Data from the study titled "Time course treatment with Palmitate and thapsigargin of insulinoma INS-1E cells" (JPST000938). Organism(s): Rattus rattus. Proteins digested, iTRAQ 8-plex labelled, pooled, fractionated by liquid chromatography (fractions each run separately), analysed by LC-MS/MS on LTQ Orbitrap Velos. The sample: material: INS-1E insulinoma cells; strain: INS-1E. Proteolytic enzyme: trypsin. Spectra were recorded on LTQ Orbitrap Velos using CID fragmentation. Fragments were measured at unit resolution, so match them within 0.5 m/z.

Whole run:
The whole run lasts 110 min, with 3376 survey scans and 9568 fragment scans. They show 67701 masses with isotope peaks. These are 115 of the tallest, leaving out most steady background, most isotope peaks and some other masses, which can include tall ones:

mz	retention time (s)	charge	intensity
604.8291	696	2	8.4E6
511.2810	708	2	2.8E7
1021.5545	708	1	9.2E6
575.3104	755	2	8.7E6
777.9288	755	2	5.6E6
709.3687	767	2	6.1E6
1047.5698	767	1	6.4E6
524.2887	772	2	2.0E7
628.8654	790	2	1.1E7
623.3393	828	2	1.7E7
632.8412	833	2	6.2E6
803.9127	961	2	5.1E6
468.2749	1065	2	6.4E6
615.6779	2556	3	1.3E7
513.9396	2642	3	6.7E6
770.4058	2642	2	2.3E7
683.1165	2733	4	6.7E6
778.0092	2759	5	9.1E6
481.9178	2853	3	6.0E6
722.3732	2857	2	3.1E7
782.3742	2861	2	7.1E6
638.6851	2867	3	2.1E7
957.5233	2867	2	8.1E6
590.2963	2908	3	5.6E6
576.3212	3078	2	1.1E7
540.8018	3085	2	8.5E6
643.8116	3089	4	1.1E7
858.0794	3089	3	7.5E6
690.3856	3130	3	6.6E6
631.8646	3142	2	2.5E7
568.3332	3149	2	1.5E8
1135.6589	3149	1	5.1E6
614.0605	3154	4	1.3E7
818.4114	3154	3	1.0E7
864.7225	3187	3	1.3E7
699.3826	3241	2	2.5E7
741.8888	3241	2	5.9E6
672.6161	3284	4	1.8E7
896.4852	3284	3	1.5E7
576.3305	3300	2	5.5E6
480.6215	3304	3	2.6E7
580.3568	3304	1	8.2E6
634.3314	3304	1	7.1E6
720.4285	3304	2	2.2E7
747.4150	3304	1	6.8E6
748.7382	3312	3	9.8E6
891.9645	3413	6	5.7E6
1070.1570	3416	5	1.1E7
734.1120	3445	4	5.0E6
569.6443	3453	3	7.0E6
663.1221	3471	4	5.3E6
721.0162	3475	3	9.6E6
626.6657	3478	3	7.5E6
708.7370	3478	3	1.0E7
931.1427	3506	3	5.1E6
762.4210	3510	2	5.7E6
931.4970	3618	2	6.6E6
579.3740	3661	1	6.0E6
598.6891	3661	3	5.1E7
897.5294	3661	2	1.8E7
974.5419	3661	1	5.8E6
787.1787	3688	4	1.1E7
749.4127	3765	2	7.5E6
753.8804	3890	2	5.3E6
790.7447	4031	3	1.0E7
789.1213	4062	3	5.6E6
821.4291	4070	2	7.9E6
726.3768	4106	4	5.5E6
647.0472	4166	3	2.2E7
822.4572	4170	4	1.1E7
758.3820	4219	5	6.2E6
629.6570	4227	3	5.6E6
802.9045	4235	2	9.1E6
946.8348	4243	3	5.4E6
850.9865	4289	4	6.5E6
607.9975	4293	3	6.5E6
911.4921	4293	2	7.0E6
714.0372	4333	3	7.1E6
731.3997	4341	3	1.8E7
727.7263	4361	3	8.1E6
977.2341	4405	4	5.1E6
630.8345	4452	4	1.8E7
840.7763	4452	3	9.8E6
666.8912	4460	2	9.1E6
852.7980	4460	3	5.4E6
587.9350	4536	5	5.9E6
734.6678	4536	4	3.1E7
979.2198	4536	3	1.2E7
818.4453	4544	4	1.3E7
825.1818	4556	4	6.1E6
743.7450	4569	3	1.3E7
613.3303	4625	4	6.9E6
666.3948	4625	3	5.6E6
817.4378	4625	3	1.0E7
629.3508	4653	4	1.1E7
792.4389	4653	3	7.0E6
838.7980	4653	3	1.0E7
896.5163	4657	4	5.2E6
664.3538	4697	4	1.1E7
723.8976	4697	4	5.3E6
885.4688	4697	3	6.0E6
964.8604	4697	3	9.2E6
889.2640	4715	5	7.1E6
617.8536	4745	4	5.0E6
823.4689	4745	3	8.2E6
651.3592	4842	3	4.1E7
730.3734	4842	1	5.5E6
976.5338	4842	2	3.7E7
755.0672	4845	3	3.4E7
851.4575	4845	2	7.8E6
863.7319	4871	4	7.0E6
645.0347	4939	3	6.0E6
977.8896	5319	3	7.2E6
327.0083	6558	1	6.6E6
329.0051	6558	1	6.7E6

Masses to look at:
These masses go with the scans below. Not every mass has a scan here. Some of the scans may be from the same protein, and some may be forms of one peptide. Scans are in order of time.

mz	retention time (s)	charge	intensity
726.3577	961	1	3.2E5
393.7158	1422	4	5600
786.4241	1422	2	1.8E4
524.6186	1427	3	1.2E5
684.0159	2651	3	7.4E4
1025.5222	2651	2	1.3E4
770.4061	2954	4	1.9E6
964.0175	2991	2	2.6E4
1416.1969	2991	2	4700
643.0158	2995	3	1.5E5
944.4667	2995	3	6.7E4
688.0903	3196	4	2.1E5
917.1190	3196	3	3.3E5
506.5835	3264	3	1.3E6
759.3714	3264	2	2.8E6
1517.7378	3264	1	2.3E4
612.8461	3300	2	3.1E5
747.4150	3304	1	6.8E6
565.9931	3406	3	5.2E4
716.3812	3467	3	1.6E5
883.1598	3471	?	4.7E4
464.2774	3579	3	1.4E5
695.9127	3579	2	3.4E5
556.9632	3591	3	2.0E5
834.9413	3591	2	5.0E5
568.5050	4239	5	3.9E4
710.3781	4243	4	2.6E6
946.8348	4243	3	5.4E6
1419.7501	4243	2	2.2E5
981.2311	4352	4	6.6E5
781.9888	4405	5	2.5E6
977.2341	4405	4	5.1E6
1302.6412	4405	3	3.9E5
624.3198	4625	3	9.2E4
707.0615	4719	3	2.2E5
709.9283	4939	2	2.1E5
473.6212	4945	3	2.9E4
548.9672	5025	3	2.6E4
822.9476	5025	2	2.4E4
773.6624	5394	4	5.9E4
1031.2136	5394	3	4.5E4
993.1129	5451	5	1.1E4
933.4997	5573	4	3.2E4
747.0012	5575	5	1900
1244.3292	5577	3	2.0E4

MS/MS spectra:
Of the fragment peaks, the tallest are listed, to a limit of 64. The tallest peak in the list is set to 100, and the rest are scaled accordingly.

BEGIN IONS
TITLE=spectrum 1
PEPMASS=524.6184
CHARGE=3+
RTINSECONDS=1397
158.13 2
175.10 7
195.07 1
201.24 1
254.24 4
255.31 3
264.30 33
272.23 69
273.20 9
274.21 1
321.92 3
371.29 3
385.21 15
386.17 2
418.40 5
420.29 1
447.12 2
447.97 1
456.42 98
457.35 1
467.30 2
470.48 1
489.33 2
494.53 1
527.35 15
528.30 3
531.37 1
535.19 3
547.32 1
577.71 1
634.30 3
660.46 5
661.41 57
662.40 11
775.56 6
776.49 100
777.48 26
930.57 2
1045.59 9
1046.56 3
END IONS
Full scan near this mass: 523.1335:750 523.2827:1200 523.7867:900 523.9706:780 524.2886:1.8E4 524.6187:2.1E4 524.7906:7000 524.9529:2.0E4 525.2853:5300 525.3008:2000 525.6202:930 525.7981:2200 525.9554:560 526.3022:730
Proposed sequence: [iTRAQ8plex]-LAGDPGDDPRVR, 0.99
Interpreted peaks: y8++ = 456.42, y7+++ = 272.23, b4 = 661.41, y4++ = 264.30, y4 = 527.35, b4 isotope = 662.40, b8 = 1045.59, y1 = 175.10, b1 = 418.40, y5++ = 321.92, b8 isotope = 1046.56, b2 = 489.33, b7 = 930.57

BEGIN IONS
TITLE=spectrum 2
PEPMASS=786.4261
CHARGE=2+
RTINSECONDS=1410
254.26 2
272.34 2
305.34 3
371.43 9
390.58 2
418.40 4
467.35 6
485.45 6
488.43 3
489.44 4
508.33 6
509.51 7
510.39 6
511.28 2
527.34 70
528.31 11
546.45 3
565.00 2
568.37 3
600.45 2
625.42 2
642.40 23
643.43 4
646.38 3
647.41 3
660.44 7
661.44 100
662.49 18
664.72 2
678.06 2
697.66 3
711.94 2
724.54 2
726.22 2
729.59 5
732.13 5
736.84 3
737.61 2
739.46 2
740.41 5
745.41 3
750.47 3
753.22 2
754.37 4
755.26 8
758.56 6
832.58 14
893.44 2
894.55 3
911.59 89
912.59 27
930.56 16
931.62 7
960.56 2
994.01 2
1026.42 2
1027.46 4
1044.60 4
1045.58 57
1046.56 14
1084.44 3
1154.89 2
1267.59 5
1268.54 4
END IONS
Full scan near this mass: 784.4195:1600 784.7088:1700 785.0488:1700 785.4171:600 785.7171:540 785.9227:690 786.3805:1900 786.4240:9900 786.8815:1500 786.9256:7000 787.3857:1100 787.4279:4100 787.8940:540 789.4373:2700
The same neutral mass as scan 1, in a different charge state and at about the same time. Recurring here: that scan's b1, b2, b4, b7, b8 and y4.
Proposed sequence: [iTRAQ8plex]-LAGDPGDDPRVR, 0.99
Interpreted peaks: b4 = 661.44, y8 = 911.59, y4 = 527.34, b8 = 1045.58, y8 isotope = 912.59, y5 = 642.40, b4 isotope = 662.49, b7 = 930.56, b8 isotope = 1046.56, b7 isotope = 931.62, b5 = 758.56, b1 = 418.40, b2 = 489.44, y8-NH3 = 894.55, b3 = 546.45, y5-NH3 = 625.42, y8-H2O = 893.44, y6-H2O = 739.46

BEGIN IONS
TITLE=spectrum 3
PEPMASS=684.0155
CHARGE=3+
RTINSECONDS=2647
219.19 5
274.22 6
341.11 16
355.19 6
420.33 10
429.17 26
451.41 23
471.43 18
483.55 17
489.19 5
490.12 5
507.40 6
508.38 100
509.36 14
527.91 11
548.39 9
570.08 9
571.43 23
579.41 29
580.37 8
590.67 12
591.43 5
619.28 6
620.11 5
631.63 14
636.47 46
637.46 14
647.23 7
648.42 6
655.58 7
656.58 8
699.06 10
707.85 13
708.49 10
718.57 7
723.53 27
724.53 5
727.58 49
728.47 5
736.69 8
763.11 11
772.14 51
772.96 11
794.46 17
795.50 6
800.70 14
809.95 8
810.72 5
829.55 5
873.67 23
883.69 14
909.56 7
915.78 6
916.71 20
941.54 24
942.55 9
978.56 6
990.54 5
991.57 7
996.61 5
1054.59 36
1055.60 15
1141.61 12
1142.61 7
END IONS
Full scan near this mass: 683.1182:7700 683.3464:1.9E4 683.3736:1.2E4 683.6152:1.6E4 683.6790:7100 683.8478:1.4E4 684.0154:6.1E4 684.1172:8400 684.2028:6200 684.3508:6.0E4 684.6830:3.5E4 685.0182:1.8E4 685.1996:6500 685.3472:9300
Proposed sequence: [iTRAQ8plex]-DTC[Carbamidomethyl]IM[Oxidation]ISGESGAGK[iTRAQ8plex], 0.99
Interpreted peaks: y2 = 508.38, b12++ = 772.14, b11-H2O++ = 727.58, y4 = 636.47, b6 = 1054.59, y3 = 579.41, y5 = 723.53, b5 = 941.54, b7++ = 571.43, y1 = 451.41, b5++ = 471.43, b4 = 794.46, b6 isotope = 1055.60, y2 isotope = 509.36, b13++ = 800.70, y4 isotope = 637.46, b10++ = 707.85, b7 = 1141.61, b12-H2O++ = 763.11, b10-H2O++ = 699.06, b1 = 420.33, b5 isotope = 942.55, b11++ = 736.69, y3 isotope = 580.37, y7 = 909.56, b7 isotope = 1142.61, y8-H2O = 978.56, b4 isotope = 795.50, y8 = 996.61, y5 isotope = 724.53

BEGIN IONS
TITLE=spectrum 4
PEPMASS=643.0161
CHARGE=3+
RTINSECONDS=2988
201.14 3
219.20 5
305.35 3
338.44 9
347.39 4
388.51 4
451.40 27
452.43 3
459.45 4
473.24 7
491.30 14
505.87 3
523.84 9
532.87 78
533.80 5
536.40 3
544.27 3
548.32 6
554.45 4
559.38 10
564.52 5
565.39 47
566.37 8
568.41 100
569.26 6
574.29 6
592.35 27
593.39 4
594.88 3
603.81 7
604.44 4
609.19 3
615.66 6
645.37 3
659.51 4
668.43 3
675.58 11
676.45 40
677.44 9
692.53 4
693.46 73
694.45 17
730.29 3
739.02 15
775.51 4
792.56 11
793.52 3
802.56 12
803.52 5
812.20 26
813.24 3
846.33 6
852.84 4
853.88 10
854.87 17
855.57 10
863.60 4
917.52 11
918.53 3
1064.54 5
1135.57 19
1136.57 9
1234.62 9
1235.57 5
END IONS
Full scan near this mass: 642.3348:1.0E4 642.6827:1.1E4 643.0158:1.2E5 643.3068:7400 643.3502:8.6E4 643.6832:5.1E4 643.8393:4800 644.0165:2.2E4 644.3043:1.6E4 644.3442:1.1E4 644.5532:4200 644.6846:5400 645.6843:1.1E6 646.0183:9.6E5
Proposed sequence: [iTRAQ8plex]-GETPLDM[Oxidation]AVQNK[iTRAQ8plex], 0.99
Interpreted peaks: b8++ = 568.41, b7++ = 532.87, y3 = 693.46, y2 = 565.39, y3-NH3 = 676.45, y1 = 451.40, b3 = 592.35, b8 = 1135.57, y3 isotope = 694.45, b11++ = 739.02, b2 = 491.30, b5 = 802.56, y4 = 792.56, b6 = 917.52, b8-H2O++ = 559.38, b9 = 1234.62, b8 isotope = 1136.57, b7-H2O++ = 523.84, y3-NH3 isotope = 677.44, y2 isotope = 566.37, b2-H2O = 473.24, y2-NH3 = 548.32, b3-H2O = 574.29, b7 = 1064.54, b9 isotope = 1235.57, b5 isotope = 803.52, b3 isotope = 593.39, b6++ = 459.45, y3++ = 347.39, y4-NH3 = 775.51, y5 = 863.60, b6 isotope = 918.53, y4 isotope = 793.52, y6++ = 505.87, y9++ = 668.43, y1 isotope = 452.43

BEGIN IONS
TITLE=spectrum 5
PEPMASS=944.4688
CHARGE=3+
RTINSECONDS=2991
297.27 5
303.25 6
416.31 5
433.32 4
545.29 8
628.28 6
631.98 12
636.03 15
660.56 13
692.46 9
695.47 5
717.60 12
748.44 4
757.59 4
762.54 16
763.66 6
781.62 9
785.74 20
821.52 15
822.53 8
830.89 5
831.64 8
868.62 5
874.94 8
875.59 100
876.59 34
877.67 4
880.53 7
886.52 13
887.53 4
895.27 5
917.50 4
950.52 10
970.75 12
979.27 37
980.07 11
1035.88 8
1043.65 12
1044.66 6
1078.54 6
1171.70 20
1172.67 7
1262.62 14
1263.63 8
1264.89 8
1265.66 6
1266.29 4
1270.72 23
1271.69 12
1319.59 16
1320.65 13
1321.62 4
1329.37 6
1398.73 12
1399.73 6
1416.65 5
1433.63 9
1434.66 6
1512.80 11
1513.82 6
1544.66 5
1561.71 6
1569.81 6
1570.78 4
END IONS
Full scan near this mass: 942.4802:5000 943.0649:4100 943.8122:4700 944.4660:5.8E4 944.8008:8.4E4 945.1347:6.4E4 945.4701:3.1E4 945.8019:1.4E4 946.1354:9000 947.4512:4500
Proposed sequence: [iTRAQ8plex]-QNSQLPAQVQNGPSQEEM[Oxidation]EIQR, 0.99
Interpreted peaks: b5 = 875.59, y17++ = 979.27, b5 isotope = 876.59, b9 = 1270.72, b8 = 1171.70, b12++ = 785.74, y11 = 1319.59, b4 = 762.54, b9++ = 636.03, y6 = 821.52, y10 = 1262.62, y11 isotope = 1320.65, y11++ = 660.56, y12++ = 717.60, b9 isotope = 1271.69, b10 = 1398.73, y10++ = 631.98, b7 = 1043.65, b11 = 1512.80, y7 = 950.52, y12 = 1433.63, y13++ = 781.62, y5 = 692.46, y10 isotope = 1263.63, y18++ = 1035.88, y4 = 545.29, y6 isotope = 822.53, b8 isotope = 1172.67, b12 = 1569.81, y8 = 1078.54, b21++ = 1329.37, y12 isotope = 1434.66, y2 = 303.25, b7 isotope = 1044.66, b10 isotope = 1399.73, y13 = 1561.71, b11 isotope = 1513.82, b4 isotope = 763.66, y14++ = 830.89, b14-H2O++ = 868.62, y15++ = 895.27, y3 = 416.31, y12-NH3 = 1416.65, b1 = 433.32, b12 isotope = 1570.78

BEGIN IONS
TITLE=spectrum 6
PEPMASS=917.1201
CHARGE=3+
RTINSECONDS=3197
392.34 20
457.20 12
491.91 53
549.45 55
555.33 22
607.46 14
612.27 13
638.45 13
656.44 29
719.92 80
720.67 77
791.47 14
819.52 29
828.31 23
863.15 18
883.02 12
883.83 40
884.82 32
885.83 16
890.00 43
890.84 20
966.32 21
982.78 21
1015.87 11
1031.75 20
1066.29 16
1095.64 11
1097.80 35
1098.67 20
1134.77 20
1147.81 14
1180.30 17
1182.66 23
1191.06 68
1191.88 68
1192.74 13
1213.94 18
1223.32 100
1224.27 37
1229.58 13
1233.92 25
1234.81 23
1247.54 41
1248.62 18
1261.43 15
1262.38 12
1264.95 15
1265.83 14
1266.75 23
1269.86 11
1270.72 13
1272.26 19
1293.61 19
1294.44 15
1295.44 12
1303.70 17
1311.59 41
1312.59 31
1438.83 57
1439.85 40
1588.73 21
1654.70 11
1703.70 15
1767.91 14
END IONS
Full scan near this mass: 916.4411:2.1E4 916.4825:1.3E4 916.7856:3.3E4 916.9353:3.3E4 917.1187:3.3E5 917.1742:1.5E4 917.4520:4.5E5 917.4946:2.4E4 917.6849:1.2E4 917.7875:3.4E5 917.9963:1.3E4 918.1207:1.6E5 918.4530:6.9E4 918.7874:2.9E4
Proposed sequence: [iTRAQ8plex]-SYTYM[Oxidation]ESEPEDDVYLK[iTRAQ8plex]R, 0.99
Interpreted peaks: y9++ = 719.92, y3 = 720.67, y9 = 1438.83, y6++ = 549.45, y5++ = 491.91, b8 = 1311.59, y9 isotope = 1439.85, y6 = 1097.80, b8 isotope = 1312.59, b3 = 656.44, b4 = 819.52, b7 = 1182.66, y11++ = 828.31, b2 = 555.33, y13++ = 966.32, y5 = 982.78, b1 = 392.34, y6 isotope = 1098.67, b8-H2O = 1293.61, b8-H2O isotope = 1294.44, y2 = 607.46, a4 = 791.47, b12 = 1767.91, b3-H2O = 638.45, b14++ = 1015.87, b6 = 1095.64

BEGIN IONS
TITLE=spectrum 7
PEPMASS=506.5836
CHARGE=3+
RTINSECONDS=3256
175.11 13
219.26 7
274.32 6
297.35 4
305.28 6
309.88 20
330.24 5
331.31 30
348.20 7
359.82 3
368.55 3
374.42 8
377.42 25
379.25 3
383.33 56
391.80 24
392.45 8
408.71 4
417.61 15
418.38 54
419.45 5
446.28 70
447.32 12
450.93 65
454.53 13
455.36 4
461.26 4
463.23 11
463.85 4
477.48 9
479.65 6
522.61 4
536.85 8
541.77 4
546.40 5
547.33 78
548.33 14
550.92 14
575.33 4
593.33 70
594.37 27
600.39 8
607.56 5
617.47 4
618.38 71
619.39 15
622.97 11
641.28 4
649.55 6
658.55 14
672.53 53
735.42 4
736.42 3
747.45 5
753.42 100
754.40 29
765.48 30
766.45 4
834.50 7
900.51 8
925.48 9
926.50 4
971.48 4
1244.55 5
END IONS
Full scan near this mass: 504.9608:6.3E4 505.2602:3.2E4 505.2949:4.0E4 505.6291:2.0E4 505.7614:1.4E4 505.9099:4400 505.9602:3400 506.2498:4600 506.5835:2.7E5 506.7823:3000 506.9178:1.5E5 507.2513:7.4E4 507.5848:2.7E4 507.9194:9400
Proposed sequence: [iTRAQ8plex]-LEAM[Oxidation]C[Carbamidomethyl]FDGVR, 0.99
Interpreted peaks: y6 = 753.42, b2 = 547.33, b3 = 618.38, y5 = 593.33, y4 = 446.28, y7++ = 450.93, b4++ = 383.33, b1 = 418.38, b9++ = 672.53, b4 = 765.48, y3 = 331.31, y6 isotope = 754.40, y6++ = 377.42, b3++ = 309.88, b3 isotope = 619.39, b2 isotope = 548.33, y9++ = 550.92, b5-H2O++ = 454.53, y1 = 175.11, y4 isotope = 447.32, b5++ = 463.23, b8++ = 622.97, y8-H2O++ = 477.48, b5 = 925.48, y7 = 900.51, b6++ = 536.85, b3-H2O = 600.39, b1 isotope = 419.45, b8 = 1244.55, b4-H2O = 747.45, b4 isotope = 766.45, y6-H2O = 735.42, y8 = 971.48, y9-H2O++ = 541.77, y5++ = 297.35, b5 isotope = 926.50, y5-H2O = 575.33

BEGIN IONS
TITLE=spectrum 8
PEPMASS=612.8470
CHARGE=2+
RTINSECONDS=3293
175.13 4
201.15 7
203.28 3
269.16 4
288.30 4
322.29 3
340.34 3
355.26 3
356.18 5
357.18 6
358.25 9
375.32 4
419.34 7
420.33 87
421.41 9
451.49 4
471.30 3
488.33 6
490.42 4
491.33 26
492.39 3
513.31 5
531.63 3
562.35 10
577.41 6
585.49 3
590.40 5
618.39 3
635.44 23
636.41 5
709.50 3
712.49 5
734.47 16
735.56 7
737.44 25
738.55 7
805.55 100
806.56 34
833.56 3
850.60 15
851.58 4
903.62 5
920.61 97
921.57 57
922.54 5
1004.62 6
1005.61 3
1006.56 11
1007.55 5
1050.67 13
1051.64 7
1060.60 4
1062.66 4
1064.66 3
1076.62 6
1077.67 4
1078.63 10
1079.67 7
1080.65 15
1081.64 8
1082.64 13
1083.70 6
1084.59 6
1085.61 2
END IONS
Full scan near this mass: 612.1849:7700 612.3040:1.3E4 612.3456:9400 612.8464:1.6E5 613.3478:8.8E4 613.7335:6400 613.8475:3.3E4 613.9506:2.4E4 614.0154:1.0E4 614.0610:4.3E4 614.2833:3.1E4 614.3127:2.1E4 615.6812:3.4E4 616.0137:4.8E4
Proposed sequence: [iTRAQ8plex]-DAVFLAER, 0.99
Interpreted peaks: y7 = 805.55, b1 = 420.33, y7 isotope = 806.56, b2 = 491.33, b4 = 737.44, y5 = 635.44, y6 = 734.47, b5 = 850.60, b7 = 1050.67, a3 = 562.35, y3-NH3 = 358.25, b1 isotope = 421.41, b7 isotope = 1051.64, b4 isotope = 738.55, y6 isotope = 735.56, y3-H2O = 357.18, y4 = 488.33, y5 isotope = 636.41, b3 = 590.40, b6-H2O = 903.62, y1 = 175.13, y3 = 375.32, b5 isotope = 851.58, b2 isotope = 492.39, y4-NH3 = 471.30, y5-NH3 = 618.39, a4 = 709.50

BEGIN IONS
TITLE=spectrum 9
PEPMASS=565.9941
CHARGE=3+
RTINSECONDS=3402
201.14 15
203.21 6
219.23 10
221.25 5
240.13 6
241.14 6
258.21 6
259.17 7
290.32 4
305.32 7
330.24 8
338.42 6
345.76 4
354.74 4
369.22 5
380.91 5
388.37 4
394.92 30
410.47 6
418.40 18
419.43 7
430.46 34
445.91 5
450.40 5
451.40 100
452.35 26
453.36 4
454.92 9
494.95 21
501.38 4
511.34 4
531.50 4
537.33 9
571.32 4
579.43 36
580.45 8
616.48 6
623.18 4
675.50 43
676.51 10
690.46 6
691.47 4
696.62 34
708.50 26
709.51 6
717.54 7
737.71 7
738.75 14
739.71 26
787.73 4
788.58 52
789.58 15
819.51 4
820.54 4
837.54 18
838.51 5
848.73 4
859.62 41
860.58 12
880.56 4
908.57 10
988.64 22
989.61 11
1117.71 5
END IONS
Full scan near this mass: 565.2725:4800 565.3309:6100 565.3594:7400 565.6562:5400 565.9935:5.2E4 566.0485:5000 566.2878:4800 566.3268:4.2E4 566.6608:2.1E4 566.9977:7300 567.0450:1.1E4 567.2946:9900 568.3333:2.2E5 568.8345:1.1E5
Proposed sequence: [iTRAQ8plex]-LEQIAEEQK[iTRAQ8plex], 0.99
Interpreted peaks: y1 = 451.40, b4 = 788.58, b3 = 675.50, b5 = 859.62, y2 = 579.43, b5++ = 430.46, b4++ = 394.92, y3 = 708.50, y1 isotope = 452.35, b6 = 988.64, b6++ = 494.95, b1 = 418.40, y4 = 837.54, b4 isotope = 789.58, b5 isotope = 860.58, b6 isotope = 989.61, b3 isotope = 676.51, y5 = 908.57, y5++ = 454.92, y2 isotope = 580.45, y3-H2O = 690.46, y3 isotope = 709.51, b7 = 1117.71, y4 isotope = 838.51, y6++ = 511.34, y4-NH3 = 820.54, y3++ = 354.74, y4-H2O = 819.51, y2++ = 290.32

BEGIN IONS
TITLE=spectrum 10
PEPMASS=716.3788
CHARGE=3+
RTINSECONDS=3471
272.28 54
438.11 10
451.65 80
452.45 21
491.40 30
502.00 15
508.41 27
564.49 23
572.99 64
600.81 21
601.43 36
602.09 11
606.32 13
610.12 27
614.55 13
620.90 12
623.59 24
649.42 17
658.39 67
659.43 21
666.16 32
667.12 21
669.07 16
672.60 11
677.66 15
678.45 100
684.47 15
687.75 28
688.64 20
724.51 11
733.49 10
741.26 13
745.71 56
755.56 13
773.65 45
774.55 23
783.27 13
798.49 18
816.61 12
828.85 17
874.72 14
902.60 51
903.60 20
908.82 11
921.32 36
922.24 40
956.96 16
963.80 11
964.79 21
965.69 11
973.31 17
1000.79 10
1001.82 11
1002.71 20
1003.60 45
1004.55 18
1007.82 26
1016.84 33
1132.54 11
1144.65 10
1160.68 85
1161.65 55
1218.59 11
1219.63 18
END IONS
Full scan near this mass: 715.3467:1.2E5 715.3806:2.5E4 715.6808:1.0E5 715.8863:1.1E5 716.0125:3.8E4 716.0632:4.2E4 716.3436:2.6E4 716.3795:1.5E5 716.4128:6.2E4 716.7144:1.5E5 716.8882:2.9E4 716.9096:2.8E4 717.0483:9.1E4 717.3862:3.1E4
Proposed sequence: [iTRAQ8plex]-RQLAELETEDGLRESP, 0.99
Interpreted peaks: b15+++ = 678.45, y8++ or b5++ = 451.65, y6 = 658.39, b7++ = 572.99, b10++ = 745.71, y8 or b5 = 902.60, b4 or y7 = 773.65, y9 = 1003.60, y5 = 601.43, b15++ = 1016.84, b6++ = 508.41, b15-H2O++ = 1007.82, y11++ or b8++ = 623.59, y6 isotope = 659.43, y9 isotope = 1004.55, b14++ = 973.31, b14+++ = 649.42, b3-H2O = 684.47, b4-H2O or y7-H2O = 755.56, b8-H2O++ or y11-H2O++ = 614.55, b13+++ = 606.32, b13++ = 908.82, y10 = 1132.54, b7 = 1144.65

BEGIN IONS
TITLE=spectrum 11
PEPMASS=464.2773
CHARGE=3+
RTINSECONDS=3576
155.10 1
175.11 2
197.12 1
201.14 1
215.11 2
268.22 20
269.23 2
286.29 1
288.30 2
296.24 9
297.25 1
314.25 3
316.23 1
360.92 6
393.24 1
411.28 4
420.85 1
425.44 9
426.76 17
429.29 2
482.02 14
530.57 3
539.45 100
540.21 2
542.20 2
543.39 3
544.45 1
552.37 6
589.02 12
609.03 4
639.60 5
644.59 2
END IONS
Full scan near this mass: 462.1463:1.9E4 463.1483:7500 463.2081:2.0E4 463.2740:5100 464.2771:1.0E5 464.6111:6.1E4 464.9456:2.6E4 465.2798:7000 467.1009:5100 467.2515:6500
Proposed sequence: [Acetyl]-ATVDLEK[iTRAQ8plex]LR, 0.99
Interpreted peaks: y6++ = 539.45, y8+++ = 426.76, y5++ = 482.02, y7++ = 589.02, b3-H2O = 296.24, y4++ = 425.44, b7++ = 552.37, y3++ = 360.92, y8++ = 639.60, b8++ = 609.03, b4-H2O = 411.28, b3 = 314.25, b7-H2O++ = 543.39, y1 = 175.11, b5 = 542.20, y2 = 288.30, b4 = 429.29

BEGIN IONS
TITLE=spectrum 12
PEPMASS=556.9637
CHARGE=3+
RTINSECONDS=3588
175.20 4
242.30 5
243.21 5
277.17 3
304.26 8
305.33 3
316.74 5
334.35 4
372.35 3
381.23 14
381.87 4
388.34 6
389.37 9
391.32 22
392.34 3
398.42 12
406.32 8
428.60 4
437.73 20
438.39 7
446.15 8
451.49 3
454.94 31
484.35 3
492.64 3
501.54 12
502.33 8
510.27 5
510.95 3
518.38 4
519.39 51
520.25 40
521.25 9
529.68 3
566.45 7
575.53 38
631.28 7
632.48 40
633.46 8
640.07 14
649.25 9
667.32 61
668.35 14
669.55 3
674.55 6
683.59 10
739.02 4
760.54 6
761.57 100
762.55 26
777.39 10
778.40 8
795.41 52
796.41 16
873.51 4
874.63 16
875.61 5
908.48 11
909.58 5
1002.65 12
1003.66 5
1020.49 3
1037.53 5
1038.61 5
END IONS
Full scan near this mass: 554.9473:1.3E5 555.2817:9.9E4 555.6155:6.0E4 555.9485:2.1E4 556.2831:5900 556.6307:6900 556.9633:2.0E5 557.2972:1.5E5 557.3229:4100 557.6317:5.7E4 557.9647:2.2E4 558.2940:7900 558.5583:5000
Proposed sequence: [iTRAQ8plex]-TLLELQM[Oxidation]ESER, 0.99
Interpreted peaks: b4 = 761.57, y5 = 667.32, y6 = 795.41, b2 or y8++ = 519.39, y4 = 520.25, b3 or y10++ = 632.48, b7++ = 575.53, y7++ = 454.94, b4 isotope = 762.55, y3 = 391.32, b5++ = 437.73, y6 isotope = 796.41, b5 = 874.63, y5 isotope = 668.35, b8++ = 640.07, b6 = 1002.65, y6++ = 398.42, y7 = 908.48, y6-H2O = 777.39, b9++ = 683.59, y6-H2O++ = 389.37, y4 isotope = 521.25, y2 = 304.26, b1 = 406.32, b7-H2O++ = 566.45, b9-H2O++ = 674.55, b5 isotope = 875.61, b6 isotope = 1003.66, y7 isotope = 909.58, y8 = 1037.53, b10-H2O++ = 739.02, y1 = 175.20, y5++ = 334.35, y3 isotope = 392.34, y8-NH3 = 1020.49

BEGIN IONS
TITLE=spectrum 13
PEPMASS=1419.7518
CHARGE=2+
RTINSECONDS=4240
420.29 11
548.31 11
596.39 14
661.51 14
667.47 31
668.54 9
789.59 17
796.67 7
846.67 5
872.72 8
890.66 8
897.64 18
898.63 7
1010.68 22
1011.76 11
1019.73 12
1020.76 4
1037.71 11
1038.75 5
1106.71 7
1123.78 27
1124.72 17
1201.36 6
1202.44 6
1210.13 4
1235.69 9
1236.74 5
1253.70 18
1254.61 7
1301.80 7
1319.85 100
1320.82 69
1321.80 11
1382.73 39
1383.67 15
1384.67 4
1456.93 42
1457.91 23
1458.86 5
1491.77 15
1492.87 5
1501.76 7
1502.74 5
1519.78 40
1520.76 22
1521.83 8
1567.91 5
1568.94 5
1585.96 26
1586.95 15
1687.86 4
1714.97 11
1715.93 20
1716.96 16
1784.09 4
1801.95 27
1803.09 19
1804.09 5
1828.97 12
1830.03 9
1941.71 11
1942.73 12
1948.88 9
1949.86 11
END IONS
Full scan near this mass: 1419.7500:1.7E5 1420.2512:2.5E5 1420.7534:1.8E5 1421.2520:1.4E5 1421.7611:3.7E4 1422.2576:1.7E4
Proposed sequence: [iTRAQ8plex]-DQLQTFSEEHPVLLTEAPLNPR, 0.99
Interpreted peaks: y12 = 1319.85, y12 isotope = 1320.82, y13 = 1456.93, b10 = 1519.78, b9 = 1382.73, y6 = 667.47, y10 = 1123.78, y16 = 1801.95, y14 = 1585.96, y13 isotope = 1457.91, b10 isotope = 1520.76, y9 = 1010.68, b12 = 1715.93, y16 isotope = 1803.09, b8 = 1253.70, y8 = 897.64, b4 = 789.59, b12 isotope = 1716.96, a10 = 1491.77, b9 isotope = 1383.67, y14 isotope = 1586.95, b3 = 661.51, y5 = 596.39, b6-H2O = 1019.73, b13 = 1828.97, y9 isotope = 1011.76, y15 = 1714.97, b1 = 420.29, b2 = 548.31, b6 = 1037.71, b8-H2O = 1235.69, y6 isotope = 668.54, b13 isotope = 1830.03, b5 = 890.66, b8 isotope = 1254.61, y8 isotope = 898.63, b10-H2O = 1501.76, y7 = 796.67, y12-H2O = 1301.80, y21-H2O++ = 1201.36, y14-H2O = 1567.91, b6 isotope = 1038.75, b6-H2O isotope = 1020.76, a12 = 1687.86, y16-H2O = 1784.09, y21++ = 1210.13

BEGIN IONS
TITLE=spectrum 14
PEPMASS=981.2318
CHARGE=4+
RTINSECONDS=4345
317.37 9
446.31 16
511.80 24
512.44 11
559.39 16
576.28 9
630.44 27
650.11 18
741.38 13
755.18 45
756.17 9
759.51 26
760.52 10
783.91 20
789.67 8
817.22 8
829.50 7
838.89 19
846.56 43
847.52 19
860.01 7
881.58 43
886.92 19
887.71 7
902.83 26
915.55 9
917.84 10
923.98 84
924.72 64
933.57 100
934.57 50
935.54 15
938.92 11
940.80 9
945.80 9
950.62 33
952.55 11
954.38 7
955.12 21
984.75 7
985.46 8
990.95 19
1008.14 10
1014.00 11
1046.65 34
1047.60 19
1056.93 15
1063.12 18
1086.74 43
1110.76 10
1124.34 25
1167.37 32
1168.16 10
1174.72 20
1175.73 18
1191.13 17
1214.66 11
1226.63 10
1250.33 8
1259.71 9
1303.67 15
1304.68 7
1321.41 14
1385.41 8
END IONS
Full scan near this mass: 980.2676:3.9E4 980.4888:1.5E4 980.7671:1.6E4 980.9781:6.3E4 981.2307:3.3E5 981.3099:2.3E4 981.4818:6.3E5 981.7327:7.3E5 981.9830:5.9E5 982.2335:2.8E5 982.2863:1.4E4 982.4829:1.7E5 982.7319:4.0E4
Proposed sequence: [iTRAQ8plex]-AK[iTRAQ8plex]VDEFPLC[Carbamidomethyl]GH[Oxidation]M[Oxidation]VSDEYEQLSSEALEAAR, 0.55 / [iTRAQ8plex]-AK[iTRAQ8plex]VDEFP[Oxidation]LC[Carbamidomethyl]GHM[Oxidation]VSDEYEQLSSEALEAAR, 0.15 / other, 0.30
The site of the modification is ambiguous.
Interpreted peaks (first sequence): y9 = 933.57, y24+++ = 924.72, y9 isotope = 934.57, b8++ = 755.18, y8 = 846.56, y10 = 1046.65, y6 = 630.44, y7 = 759.51, y11 = 1174.72, y8 isotope = 847.52, y10 isotope = 1047.60, b13++ = 1063.12, y11 isotope = 1175.73, b6++ = 650.11, y5 = 559.39, y4 = 446.31, y12 = 1303.67, y7 isotope = 760.52, b27+++ = 1226.63, y9-H2O = 915.55, y3 = 317.37, y14-H2O++ = 789.67, b28+++ = 1250.33, y12 isotope = 1304.68, y8-NH3 = 829.50

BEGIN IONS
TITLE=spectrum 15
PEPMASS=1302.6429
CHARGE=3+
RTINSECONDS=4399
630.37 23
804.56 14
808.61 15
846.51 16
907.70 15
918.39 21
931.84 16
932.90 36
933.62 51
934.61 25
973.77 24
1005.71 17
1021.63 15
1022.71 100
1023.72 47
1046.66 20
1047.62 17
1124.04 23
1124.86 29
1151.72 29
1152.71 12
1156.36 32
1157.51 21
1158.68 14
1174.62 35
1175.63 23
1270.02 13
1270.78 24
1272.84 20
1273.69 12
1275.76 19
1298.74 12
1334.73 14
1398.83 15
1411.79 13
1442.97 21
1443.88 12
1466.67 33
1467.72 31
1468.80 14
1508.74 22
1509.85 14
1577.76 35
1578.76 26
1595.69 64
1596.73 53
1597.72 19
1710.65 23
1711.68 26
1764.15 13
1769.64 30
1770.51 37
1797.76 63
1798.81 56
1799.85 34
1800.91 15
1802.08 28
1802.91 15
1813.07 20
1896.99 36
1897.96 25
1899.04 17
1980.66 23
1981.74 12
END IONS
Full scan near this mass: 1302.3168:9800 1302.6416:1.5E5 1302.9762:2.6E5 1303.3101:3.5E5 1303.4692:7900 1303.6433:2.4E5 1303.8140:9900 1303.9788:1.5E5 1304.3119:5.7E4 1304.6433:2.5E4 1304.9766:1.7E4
Proposed sequence: [iTRAQ8plex]-AK[iTRAQ8plex]VDEFPLC[Carbamidomethyl]GHM[Oxidation]VSDEYEQLSSEALEAAR, 0.99
Interpreted peaks: b4 or y18++ = 1022.71, y14 = 1595.69, y16 = 1797.76, y16 isotope = 1798.81, y14 isotope = 1596.73, y9 = 933.62, y17 = 1896.99, y11 = 1174.62, y13 = 1466.67, b15++ = 1156.36, y13 isotope = 1467.72, b5 = 1151.72, y15 isotope = 1711.68, y17 isotope = 1897.96, y9 isotope = 934.61, a6 = 1270.78, y15 = 1710.65, y6 = 630.37, y11 isotope = 1175.63, b8 = 1508.74, y25++ = 1442.97, y10 = 1046.66, b12++ or b4-NH3 = 1005.71, y10 isotope = 1047.62, y8 = 846.51, b2 = 808.61, b3 = 907.70, b8 isotope = 1509.85, b5 isotope = 1152.71, b6 = 1298.74

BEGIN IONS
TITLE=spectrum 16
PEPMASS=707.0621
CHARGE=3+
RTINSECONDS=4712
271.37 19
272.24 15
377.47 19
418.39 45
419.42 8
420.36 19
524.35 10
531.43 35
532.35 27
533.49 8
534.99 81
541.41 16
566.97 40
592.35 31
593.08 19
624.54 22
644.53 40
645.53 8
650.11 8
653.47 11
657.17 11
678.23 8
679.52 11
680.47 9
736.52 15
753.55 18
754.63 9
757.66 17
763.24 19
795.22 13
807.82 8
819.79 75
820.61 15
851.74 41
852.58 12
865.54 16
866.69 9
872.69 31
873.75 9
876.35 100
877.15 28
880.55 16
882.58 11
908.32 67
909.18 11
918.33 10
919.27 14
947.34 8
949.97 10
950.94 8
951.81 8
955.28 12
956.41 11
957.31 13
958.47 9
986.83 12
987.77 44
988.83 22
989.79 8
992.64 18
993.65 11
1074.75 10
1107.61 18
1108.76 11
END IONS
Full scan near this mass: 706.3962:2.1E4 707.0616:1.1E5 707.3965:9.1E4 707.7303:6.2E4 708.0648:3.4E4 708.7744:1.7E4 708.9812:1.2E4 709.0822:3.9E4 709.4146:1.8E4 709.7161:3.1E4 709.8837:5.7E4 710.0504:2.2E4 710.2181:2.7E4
Proposed sequence: [iTRAQ8plex]-LLILDDSVEM[Oxidation]EIRPR, 0.99
Interpreted peaks: b1 = 418.39, b6 = 987.77, y14++ = 851.74, b3 = 644.53, y9++ = 566.97, b2 = 531.43, b5 = 872.69, b6 isotope = 988.83, y10++ = 624.54, y4++ = 271.37, b4 = 757.66, y4 = 541.41, y2 = 272.24, y13++ = 795.22, y5-NH3 = 653.47, b7 = 1074.75, b5 isotope = 873.75, b3 isotope = 645.53, b1 isotope = 419.42

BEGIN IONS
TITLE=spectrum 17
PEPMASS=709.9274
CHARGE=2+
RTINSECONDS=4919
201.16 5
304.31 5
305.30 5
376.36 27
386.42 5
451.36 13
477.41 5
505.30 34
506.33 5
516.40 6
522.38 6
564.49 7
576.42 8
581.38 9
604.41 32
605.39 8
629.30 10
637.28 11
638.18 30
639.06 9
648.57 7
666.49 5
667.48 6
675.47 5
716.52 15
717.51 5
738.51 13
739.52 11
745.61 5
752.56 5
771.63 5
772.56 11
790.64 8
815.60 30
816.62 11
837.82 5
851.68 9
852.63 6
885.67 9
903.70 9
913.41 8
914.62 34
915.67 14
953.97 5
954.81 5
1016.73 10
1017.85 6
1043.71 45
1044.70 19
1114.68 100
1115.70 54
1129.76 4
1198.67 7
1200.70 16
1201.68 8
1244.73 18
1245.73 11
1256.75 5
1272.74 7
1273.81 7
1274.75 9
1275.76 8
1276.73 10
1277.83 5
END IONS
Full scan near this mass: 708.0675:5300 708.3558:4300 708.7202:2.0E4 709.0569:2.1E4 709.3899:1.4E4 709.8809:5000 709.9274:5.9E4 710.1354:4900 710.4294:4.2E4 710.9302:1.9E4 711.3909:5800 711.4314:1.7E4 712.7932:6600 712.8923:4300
Proposed sequence: [iTRAQ8plex]-AEVVSLLLDR, 0.99
Interpreted peaks: y9 = 1043.71, b2 = 505.30, y8 = 914.62, b3 = 604.41, y7 = 815.60, b1 = 376.36, y9 isotope = 1044.70, b9 = 1244.73, y6 = 716.52, y8 isotope = 915.67, b9 isotope = 1245.73, y7 isotope = 816.62, b5-H2O = 772.56, b7 = 1016.73, b6 = 903.70, b6-H2O = 885.67, a3 = 576.42, b3 isotope = 605.39, b5 = 790.64, y9++ = 522.38, b7 isotope = 1017.85, y4 = 516.40, y6 isotope = 717.51, a4 = 675.47, a2 = 477.41, b2 isotope = 506.33, b8 = 1129.76

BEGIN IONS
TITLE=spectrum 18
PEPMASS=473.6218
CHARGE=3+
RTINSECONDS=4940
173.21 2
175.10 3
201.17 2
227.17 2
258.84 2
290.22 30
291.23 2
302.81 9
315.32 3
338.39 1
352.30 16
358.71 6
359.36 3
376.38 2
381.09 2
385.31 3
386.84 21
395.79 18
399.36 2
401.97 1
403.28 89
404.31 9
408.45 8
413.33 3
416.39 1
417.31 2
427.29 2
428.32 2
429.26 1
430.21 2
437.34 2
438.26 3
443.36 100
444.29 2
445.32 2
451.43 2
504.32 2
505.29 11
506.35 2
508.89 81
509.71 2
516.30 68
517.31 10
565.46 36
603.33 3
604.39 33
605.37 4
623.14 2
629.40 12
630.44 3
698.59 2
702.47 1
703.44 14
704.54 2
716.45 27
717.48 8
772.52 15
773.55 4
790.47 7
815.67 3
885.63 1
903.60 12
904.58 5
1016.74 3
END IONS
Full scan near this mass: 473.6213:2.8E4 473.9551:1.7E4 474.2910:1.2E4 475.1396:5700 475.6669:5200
The same neutral mass as scan 17, at another charge and at about the same time. The peaks in common include scan 17's b2, b3, b5, b6, b7, y4 and y6.
Proposed sequence: [iTRAQ8plex]-AEVVSLLLDR, 0.99
Interpreted peaks: b6-H2O++ = 443.36, y3 = 403.28, b7++ = 508.89, y4 = 516.30, b8++ = 565.46, b3 = 604.39, y2 = 290.22, y6 = 716.45, b5-H2O++ = 386.84, b5++ = 395.79, b4++ = 352.30, b5-H2O = 772.52, b4 = 703.44, y5 = 629.40, b6 = 903.60, b2 = 505.29, y4 isotope = 517.31, y3 isotope = 404.31, b3++ = 302.81, y6 isotope = 717.48, y7++ = 408.45, b5 = 790.47, y6++ = 358.71, b6 isotope = 904.58, b5-H2O isotope = 773.55, b3 isotope = 605.37, b7 = 1016.74, y5 isotope = 630.44, y5++ = 315.32, y3-H2O = 385.31, y1 = 175.10, y7-H2O++ = 399.36, y4++ = 258.84, b4 isotope = 704.54, b2 isotope = 506.35

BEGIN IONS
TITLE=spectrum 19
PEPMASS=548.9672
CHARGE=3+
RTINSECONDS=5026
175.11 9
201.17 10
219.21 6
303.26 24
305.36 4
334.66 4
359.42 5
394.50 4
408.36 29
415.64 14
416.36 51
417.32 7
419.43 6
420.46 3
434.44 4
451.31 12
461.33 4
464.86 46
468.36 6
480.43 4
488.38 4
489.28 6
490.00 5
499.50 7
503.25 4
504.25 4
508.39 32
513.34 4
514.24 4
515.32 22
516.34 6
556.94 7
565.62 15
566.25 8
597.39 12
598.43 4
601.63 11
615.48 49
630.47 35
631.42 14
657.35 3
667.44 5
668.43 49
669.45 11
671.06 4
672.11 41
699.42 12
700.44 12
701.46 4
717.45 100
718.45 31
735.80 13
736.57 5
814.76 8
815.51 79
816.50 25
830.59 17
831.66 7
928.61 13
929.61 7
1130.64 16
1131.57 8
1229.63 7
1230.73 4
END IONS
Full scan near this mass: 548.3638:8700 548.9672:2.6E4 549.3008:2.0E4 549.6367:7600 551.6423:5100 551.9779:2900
Proposed sequence: [iTRAQ8plex]-YEAFISDVLQR, 0.99
Interpreted peaks: y6 = 717.45, b4 = 815.51, y3 = 416.36, b8++ = 615.48, b3 = 668.43, b5++ = 464.86, b9++ = 672.11, y5 = 630.47, b6++ = 508.39, y6 isotope = 718.45, b4++ = 408.36, b4 isotope = 816.50, y2 = 303.26, y4 = 515.32, y7 = 830.59, b7 = 1130.64, b7++ = 565.62, y7++ = 415.64, y5 isotope = 631.42, b5 = 928.61, b10++ = 735.80, y6-NH3 = 700.44, y6-H2O = 699.42, b2 = 597.39, b3 isotope = 669.45, y1 = 175.11, b7 isotope = 1131.57, b7-H2O++ = 556.94, y7 isotope = 831.66, y3 isotope = 417.32, b6-H2O++ = 499.50, b5 isotope = 929.61, b8 = 1229.63, y4 isotope = 516.34, y8++ = 489.28, b1 = 468.36, y6++ = 359.42, y8-H2O++ = 480.43, y6-NH3 isotope = 701.46, b8 isotope = 1230.73, b2 isotope = 598.43

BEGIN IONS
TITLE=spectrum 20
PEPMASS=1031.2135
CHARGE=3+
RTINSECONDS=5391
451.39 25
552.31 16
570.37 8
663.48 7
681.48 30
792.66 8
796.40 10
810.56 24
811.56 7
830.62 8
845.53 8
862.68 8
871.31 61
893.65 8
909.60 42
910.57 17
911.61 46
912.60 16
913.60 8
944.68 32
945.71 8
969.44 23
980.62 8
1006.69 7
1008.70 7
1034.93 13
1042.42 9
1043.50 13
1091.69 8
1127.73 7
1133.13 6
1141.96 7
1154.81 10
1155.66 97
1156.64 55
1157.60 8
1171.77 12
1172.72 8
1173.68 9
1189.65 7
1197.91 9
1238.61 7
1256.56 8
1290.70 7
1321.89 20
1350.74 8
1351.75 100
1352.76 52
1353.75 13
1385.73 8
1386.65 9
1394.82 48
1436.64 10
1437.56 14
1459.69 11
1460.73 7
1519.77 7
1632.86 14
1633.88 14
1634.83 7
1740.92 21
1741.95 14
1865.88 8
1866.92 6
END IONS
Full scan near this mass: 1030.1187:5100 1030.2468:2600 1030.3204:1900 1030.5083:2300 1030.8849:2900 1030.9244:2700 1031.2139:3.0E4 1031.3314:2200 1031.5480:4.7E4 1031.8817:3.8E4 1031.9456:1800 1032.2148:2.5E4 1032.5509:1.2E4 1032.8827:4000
Proposed sequence: [iTRAQ8plex]-SM[Oxidation]EQIVFPVPAIC[Carbamidomethyl]QFLTEETK[iTRAQ8plex], 0.99
Interpreted peaks: b9 = 1351.75, b7 = 1155.66, y12++ = 871.31, b7 isotope = 1156.64, b9 isotope = 1352.76, y5 = 911.61, b5 = 909.60, y3 = 681.48, y1 = 451.39, y4 = 810.56, y14++ = 969.44, y12 = 1740.92, b5 isotope = 910.57, y2 = 552.31, y5 isotope = 912.60, b12 = 1632.86, b12 isotope = 1633.88, y12 isotope = 1741.95, b15++ = 1034.93, y7 = 1171.77, y9 = 1459.69, b4 = 796.40, y7-NH3 = 1154.81, y15++ = 1042.42, y7 isotope = 1172.72, y5-H2O = 893.65, y20++ = 1350.74, a6 = 980.62, b6 = 1008.70, y3-H2O = 663.48, y9 isotope = 1460.73, b11 = 1519.77, y4 isotope = 811.56, a7 = 1127.73, b17++ = 1141.96, y6-H2O = 1006.69

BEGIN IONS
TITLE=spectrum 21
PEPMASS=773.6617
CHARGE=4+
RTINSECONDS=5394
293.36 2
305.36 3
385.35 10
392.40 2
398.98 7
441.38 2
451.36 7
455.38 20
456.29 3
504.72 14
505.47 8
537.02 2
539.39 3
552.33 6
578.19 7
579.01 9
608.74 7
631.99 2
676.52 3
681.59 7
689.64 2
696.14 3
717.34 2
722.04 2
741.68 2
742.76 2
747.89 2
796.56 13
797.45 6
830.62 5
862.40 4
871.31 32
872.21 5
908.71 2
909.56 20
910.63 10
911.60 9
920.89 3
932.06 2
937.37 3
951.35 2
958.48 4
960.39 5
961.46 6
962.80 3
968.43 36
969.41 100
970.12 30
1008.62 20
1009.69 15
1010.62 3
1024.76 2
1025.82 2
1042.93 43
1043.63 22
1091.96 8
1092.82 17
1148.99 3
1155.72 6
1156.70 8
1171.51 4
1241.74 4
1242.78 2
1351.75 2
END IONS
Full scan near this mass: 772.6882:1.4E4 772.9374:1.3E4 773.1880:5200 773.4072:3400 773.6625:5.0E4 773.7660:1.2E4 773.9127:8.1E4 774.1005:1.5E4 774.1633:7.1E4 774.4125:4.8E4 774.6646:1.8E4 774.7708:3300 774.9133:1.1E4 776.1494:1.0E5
Same neutral mass as scan 20, at another charge and at about the same time. Shared peaks include that scan's b6, b7, b9, y1, y3, y5, y12++ and y14++.
Proposed sequence: [iTRAQ8plex]-SM[Oxidation]EQIVFPVPAIC[Carbamidomethyl]QFLTEETK[iTRAQ8plex], 0.99
Interpreted peaks: y14++ = 969.41, y15++ = 1042.93, y12++ = 871.31, b5 = 909.56, b6 = 1008.62, b5++ = 455.38, b6 isotope = 1009.69, b4 = 796.56, b5 isotope = 910.63, y5 = 911.60, y3 = 681.59, y1 = 451.36, b7 = 1155.72, b4 isotope = 797.45, b2 = 539.39, b9 = 1351.75, y6 = 1024.76, b1 = 392.40

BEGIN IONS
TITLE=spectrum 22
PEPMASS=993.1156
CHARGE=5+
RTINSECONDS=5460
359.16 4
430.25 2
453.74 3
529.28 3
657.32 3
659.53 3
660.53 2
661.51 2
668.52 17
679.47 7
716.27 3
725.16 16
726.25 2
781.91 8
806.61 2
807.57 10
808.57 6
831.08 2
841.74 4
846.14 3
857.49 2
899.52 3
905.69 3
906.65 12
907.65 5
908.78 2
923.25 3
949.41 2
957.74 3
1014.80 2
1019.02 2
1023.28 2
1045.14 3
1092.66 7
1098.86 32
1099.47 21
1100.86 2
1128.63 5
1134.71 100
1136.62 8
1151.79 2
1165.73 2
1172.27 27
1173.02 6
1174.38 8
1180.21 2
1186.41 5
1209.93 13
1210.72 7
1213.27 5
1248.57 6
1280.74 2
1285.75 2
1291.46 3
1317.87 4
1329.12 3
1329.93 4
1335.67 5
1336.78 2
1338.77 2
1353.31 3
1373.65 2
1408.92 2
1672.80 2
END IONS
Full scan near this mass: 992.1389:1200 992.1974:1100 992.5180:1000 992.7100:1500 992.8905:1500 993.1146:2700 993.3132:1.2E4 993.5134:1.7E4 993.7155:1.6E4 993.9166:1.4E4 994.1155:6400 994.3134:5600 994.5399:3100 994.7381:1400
Proposed sequence: [iTRAQ8plex]-SSSLQVADQDLLPP[Oxidation]FHPYQPLEC[Carbamidomethyl]IVEETEGK[iTRAQ8plex]LNELGQR, 0.05 / [iTRAQ8plex]-SSSLQVADQDLLP[Oxidation]PFHPYQPLEC[Carbamidomethyl]IVEETEGK[iTRAQ8plex]LNELGQR, 0.05 / [iTRAQ8plex]-SSSLQVADQDLLPPFHP[Oxidation]YQPLEC[Carbamidomethyl]IVEETEGK[iTRAQ8plex]LNELGQR, 0.05 / [iTRAQ8plex]-SSSLQVADQDLLPPFHPYQP[Oxidation]LEC[Carbamidomethyl]IVEETEGK[iTRAQ8plex]LNELGQR, 0.05 / other, 0.80
The site of the modification is ambiguous.
Interpreted peaks (first sequence): y26+++ = 1134.71, y27+++ = 1172.27, b10++ = 668.52, y28+++ = 1209.93, b6 = 906.65, b5 = 807.57, b12++ = 781.91, b8 = 1092.66, b4 = 679.47, b5 isotope = 808.57, b10 = 1335.67, b6 isotope = 907.65, b10 isotope = 1336.78

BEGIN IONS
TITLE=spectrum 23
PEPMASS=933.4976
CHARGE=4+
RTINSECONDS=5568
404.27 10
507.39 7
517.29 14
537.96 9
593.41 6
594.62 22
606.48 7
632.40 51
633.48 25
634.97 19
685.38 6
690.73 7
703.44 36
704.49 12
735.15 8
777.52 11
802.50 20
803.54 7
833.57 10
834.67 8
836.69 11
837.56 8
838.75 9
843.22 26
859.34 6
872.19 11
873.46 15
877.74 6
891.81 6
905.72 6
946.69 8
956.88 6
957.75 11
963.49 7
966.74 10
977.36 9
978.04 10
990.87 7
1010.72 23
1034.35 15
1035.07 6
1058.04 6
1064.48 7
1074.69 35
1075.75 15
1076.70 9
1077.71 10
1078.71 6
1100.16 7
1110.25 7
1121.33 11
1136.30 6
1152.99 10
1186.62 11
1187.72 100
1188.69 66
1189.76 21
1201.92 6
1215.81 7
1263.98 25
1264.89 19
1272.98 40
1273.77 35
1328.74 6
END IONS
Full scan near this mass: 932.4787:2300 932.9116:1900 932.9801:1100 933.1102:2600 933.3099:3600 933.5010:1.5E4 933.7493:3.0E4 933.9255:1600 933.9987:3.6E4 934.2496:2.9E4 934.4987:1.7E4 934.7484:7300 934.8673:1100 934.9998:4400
Proposed sequence: [iTRAQ8plex]-LAEGTGLQIPPAAQQALQM[Oxidation]SGSLAFGAVADLQTR, 0.90
Interpreted peaks: b9 = 1187.72, b9 isotope = 1188.69, y5 = 632.40, y25++ = 1272.98, y6 = 703.44, b8 = 1074.69, y5 isotope = 633.48, b9++ = 594.62, y7 = 802.50, b8 isotope = 1075.75, y8 = 873.46, y4 = 517.29, y6 isotope = 704.49, y3 = 404.27, y10 = 1077.71, b6 = 833.57, b8++ = 537.96, b7 = 946.69, y7 isotope = 803.54, y6-H2O = 685.38, y10 isotope = 1078.71

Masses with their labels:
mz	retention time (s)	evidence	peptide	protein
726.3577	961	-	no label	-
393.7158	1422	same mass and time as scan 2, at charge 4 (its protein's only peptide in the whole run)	[iTRAQ8plex]-LAGDPGDDPRVR	Pdxp (rests on one peptide)
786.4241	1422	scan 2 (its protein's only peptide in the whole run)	[iTRAQ8plex]-LAGDPGDDPRVR	Pdxp (rests on one peptide)
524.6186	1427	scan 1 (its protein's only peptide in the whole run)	[iTRAQ8plex]-LAGDPGDDPRVR	Pdxp (rests on one peptide)
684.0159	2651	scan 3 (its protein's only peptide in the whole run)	[iTRAQ8plex]-DTC[Carbamidomethyl]IM[Oxidation]ISGESGAGK[iTRAQ8plex]	Myo1d (rests on one peptide)
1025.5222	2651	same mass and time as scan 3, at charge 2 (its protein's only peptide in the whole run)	[iTRAQ8plex]-DTC[Carbamidomethyl]IM[Oxidation]ISGESGAGK[iTRAQ8plex]	Myo1d (rests on one peptide)
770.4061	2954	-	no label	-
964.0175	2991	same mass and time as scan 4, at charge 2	[iTRAQ8plex]-GETPLDM[Oxidation]AVQNK[iTRAQ8plex]	Zdhhc13
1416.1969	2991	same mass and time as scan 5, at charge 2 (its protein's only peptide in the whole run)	[iTRAQ8plex]-QNSQLPAQVQNGPSQEEM[Oxidation]EIQR	Enah (rests on one peptide)
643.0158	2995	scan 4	[iTRAQ8plex]-GETPLDM[Oxidation]AVQNK[iTRAQ8plex]	Zdhhc13
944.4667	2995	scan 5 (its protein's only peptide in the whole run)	[iTRAQ8plex]-QNSQLPAQVQNGPSQEEM[Oxidation]EIQR	Enah (rests on one peptide)
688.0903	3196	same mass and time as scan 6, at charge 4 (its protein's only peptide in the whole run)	[iTRAQ8plex]-SYTYM[Oxidation]ESEPEDDVYLK[iTRAQ8plex]R	Mrpl1 (rests on one peptide)
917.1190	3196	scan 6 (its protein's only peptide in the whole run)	[iTRAQ8plex]-SYTYM[Oxidation]ESEPEDDVYLK[iTRAQ8plex]R	Mrpl1 (rests on one peptide)
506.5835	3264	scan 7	[iTRAQ8plex]-LEAM[Oxidation]C[Carbamidomethyl]FDGVR	Eif1a
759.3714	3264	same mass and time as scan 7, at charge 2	[iTRAQ8plex]-LEAM[Oxidation]C[Carbamidomethyl]FDGVR	Eif1a
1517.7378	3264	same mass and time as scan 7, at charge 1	[iTRAQ8plex]-LEAM[Oxidation]C[Carbamidomethyl]FDGVR	Eif1a
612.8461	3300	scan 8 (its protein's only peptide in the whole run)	[iTRAQ8plex]-DAVFLAER	Cdc27 (rests on one peptide)
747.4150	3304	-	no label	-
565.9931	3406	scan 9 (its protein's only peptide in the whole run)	[iTRAQ8plex]-LEQIAEEQK[iTRAQ8plex]	Raly (rests on one peptide)
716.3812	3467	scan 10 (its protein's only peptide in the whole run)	[iTRAQ8plex]-RQLAELETEDGLRESP	Mtmr9 (rests on one peptide)
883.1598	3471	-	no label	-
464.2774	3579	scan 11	[Acetyl]-ATVDLEK[iTRAQ8plex]LR	Pfkl
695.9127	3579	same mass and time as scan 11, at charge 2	[Acetyl]-ATVDLEK[iTRAQ8plex]LR	Pfkl
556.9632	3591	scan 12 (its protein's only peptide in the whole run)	[iTRAQ8plex]-TLLELQM[Oxidation]ESER	Gigyf1 (rests on one peptide)
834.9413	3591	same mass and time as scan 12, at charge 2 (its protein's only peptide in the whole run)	[iTRAQ8plex]-TLLELQM[Oxidation]ESER	Gigyf1 (rests on one peptide)
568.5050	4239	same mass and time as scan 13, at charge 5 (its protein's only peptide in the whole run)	[iTRAQ8plex]-DQLQTFSEEHPVLLTEAPLNPR	Actr1a (rests on one peptide)
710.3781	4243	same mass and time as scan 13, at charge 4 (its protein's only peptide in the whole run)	[iTRAQ8plex]-DQLQTFSEEHPVLLTEAPLNPR	Actr1a (rests on one peptide)
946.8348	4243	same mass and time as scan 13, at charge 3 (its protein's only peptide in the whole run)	[iTRAQ8plex]-DQLQTFSEEHPVLLTEAPLNPR	Actr1a (rests on one peptide)
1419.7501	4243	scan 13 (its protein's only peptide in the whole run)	[iTRAQ8plex]-DQLQTFSEEHPVLLTEAPLNPR	Actr1a (rests on one peptide)
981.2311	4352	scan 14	[iTRAQ8plex]-AK[iTRAQ8plex]VDEFPLC[Carbamidomethyl]GH[Oxidation]M[Oxidation]VSDEYEQLSSEALEAAR (uncertain)	Rpl10, if the peptide is right
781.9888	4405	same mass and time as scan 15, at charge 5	[iTRAQ8plex]-AK[iTRAQ8plex]VDEFPLC[Carbamidomethyl]GHM[Oxidation]VSDEYEQLSSEALEAAR	Rpl10
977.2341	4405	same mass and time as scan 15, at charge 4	[iTRAQ8plex]-AK[iTRAQ8plex]VDEFPLC[Carbamidomethyl]GHM[Oxidation]VSDEYEQLSSEALEAAR	Rpl10
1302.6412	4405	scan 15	[iTRAQ8plex]-AK[iTRAQ8plex]VDEFPLC[Carbamidomethyl]GHM[Oxidation]VSDEYEQLSSEALEAAR	Rpl10
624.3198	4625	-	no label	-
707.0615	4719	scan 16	[iTRAQ8plex]-LLILDDSVEM[Oxidation]EIRPR	Rpn1
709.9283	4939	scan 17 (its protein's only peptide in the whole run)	[iTRAQ8plex]-AEVVSLLLDR	Ankhd1 (rests on one peptide)
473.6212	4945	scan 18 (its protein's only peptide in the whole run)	[iTRAQ8plex]-AEVVSLLLDR	Ankhd1 (rests on one peptide)
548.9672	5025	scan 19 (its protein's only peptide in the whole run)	[iTRAQ8plex]-YEAFISDVLQR	Uxt (rests on one peptide)
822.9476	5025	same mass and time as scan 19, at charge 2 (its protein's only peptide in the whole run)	[iTRAQ8plex]-YEAFISDVLQR	Uxt (rests on one peptide)
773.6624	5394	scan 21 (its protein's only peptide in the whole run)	[iTRAQ8plex]-SM[Oxidation]EQIVFPVPAIC[Carbamidomethyl]QFLTEETK[iTRAQ8plex]	Itpr3 (rests on one peptide)
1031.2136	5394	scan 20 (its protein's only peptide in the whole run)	[iTRAQ8plex]-SM[Oxidation]EQIVFPVPAIC[Carbamidomethyl]QFLTEETK[iTRAQ8plex]	Itpr3 (rests on one peptide)
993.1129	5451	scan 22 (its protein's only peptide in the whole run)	[iTRAQ8plex]-SSSLQVADQDLLPP[Oxidation]FHPYQPLEC[Carbamidomethyl]IVEETEGK[iTRAQ8plex]LNELGQR (only a guess)	Ankhd1, if the peptide is right (rests on one peptide)
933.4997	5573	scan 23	[iTRAQ8plex]-LAEGTGLQIPPAAQQALQM[Oxidation]SGSLAFGAVADLQTR	Rbm39
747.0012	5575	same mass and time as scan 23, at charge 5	[iTRAQ8plex]-LAEGTGLQIPPAAQQALQM[Oxidation]SGSLAFGAVADLQTR	Rbm39
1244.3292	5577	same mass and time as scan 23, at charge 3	[iTRAQ8plex]-LAEGTGLQIPPAAQQALQM[Oxidation]SGSLAFGAVADLQTR	Rbm39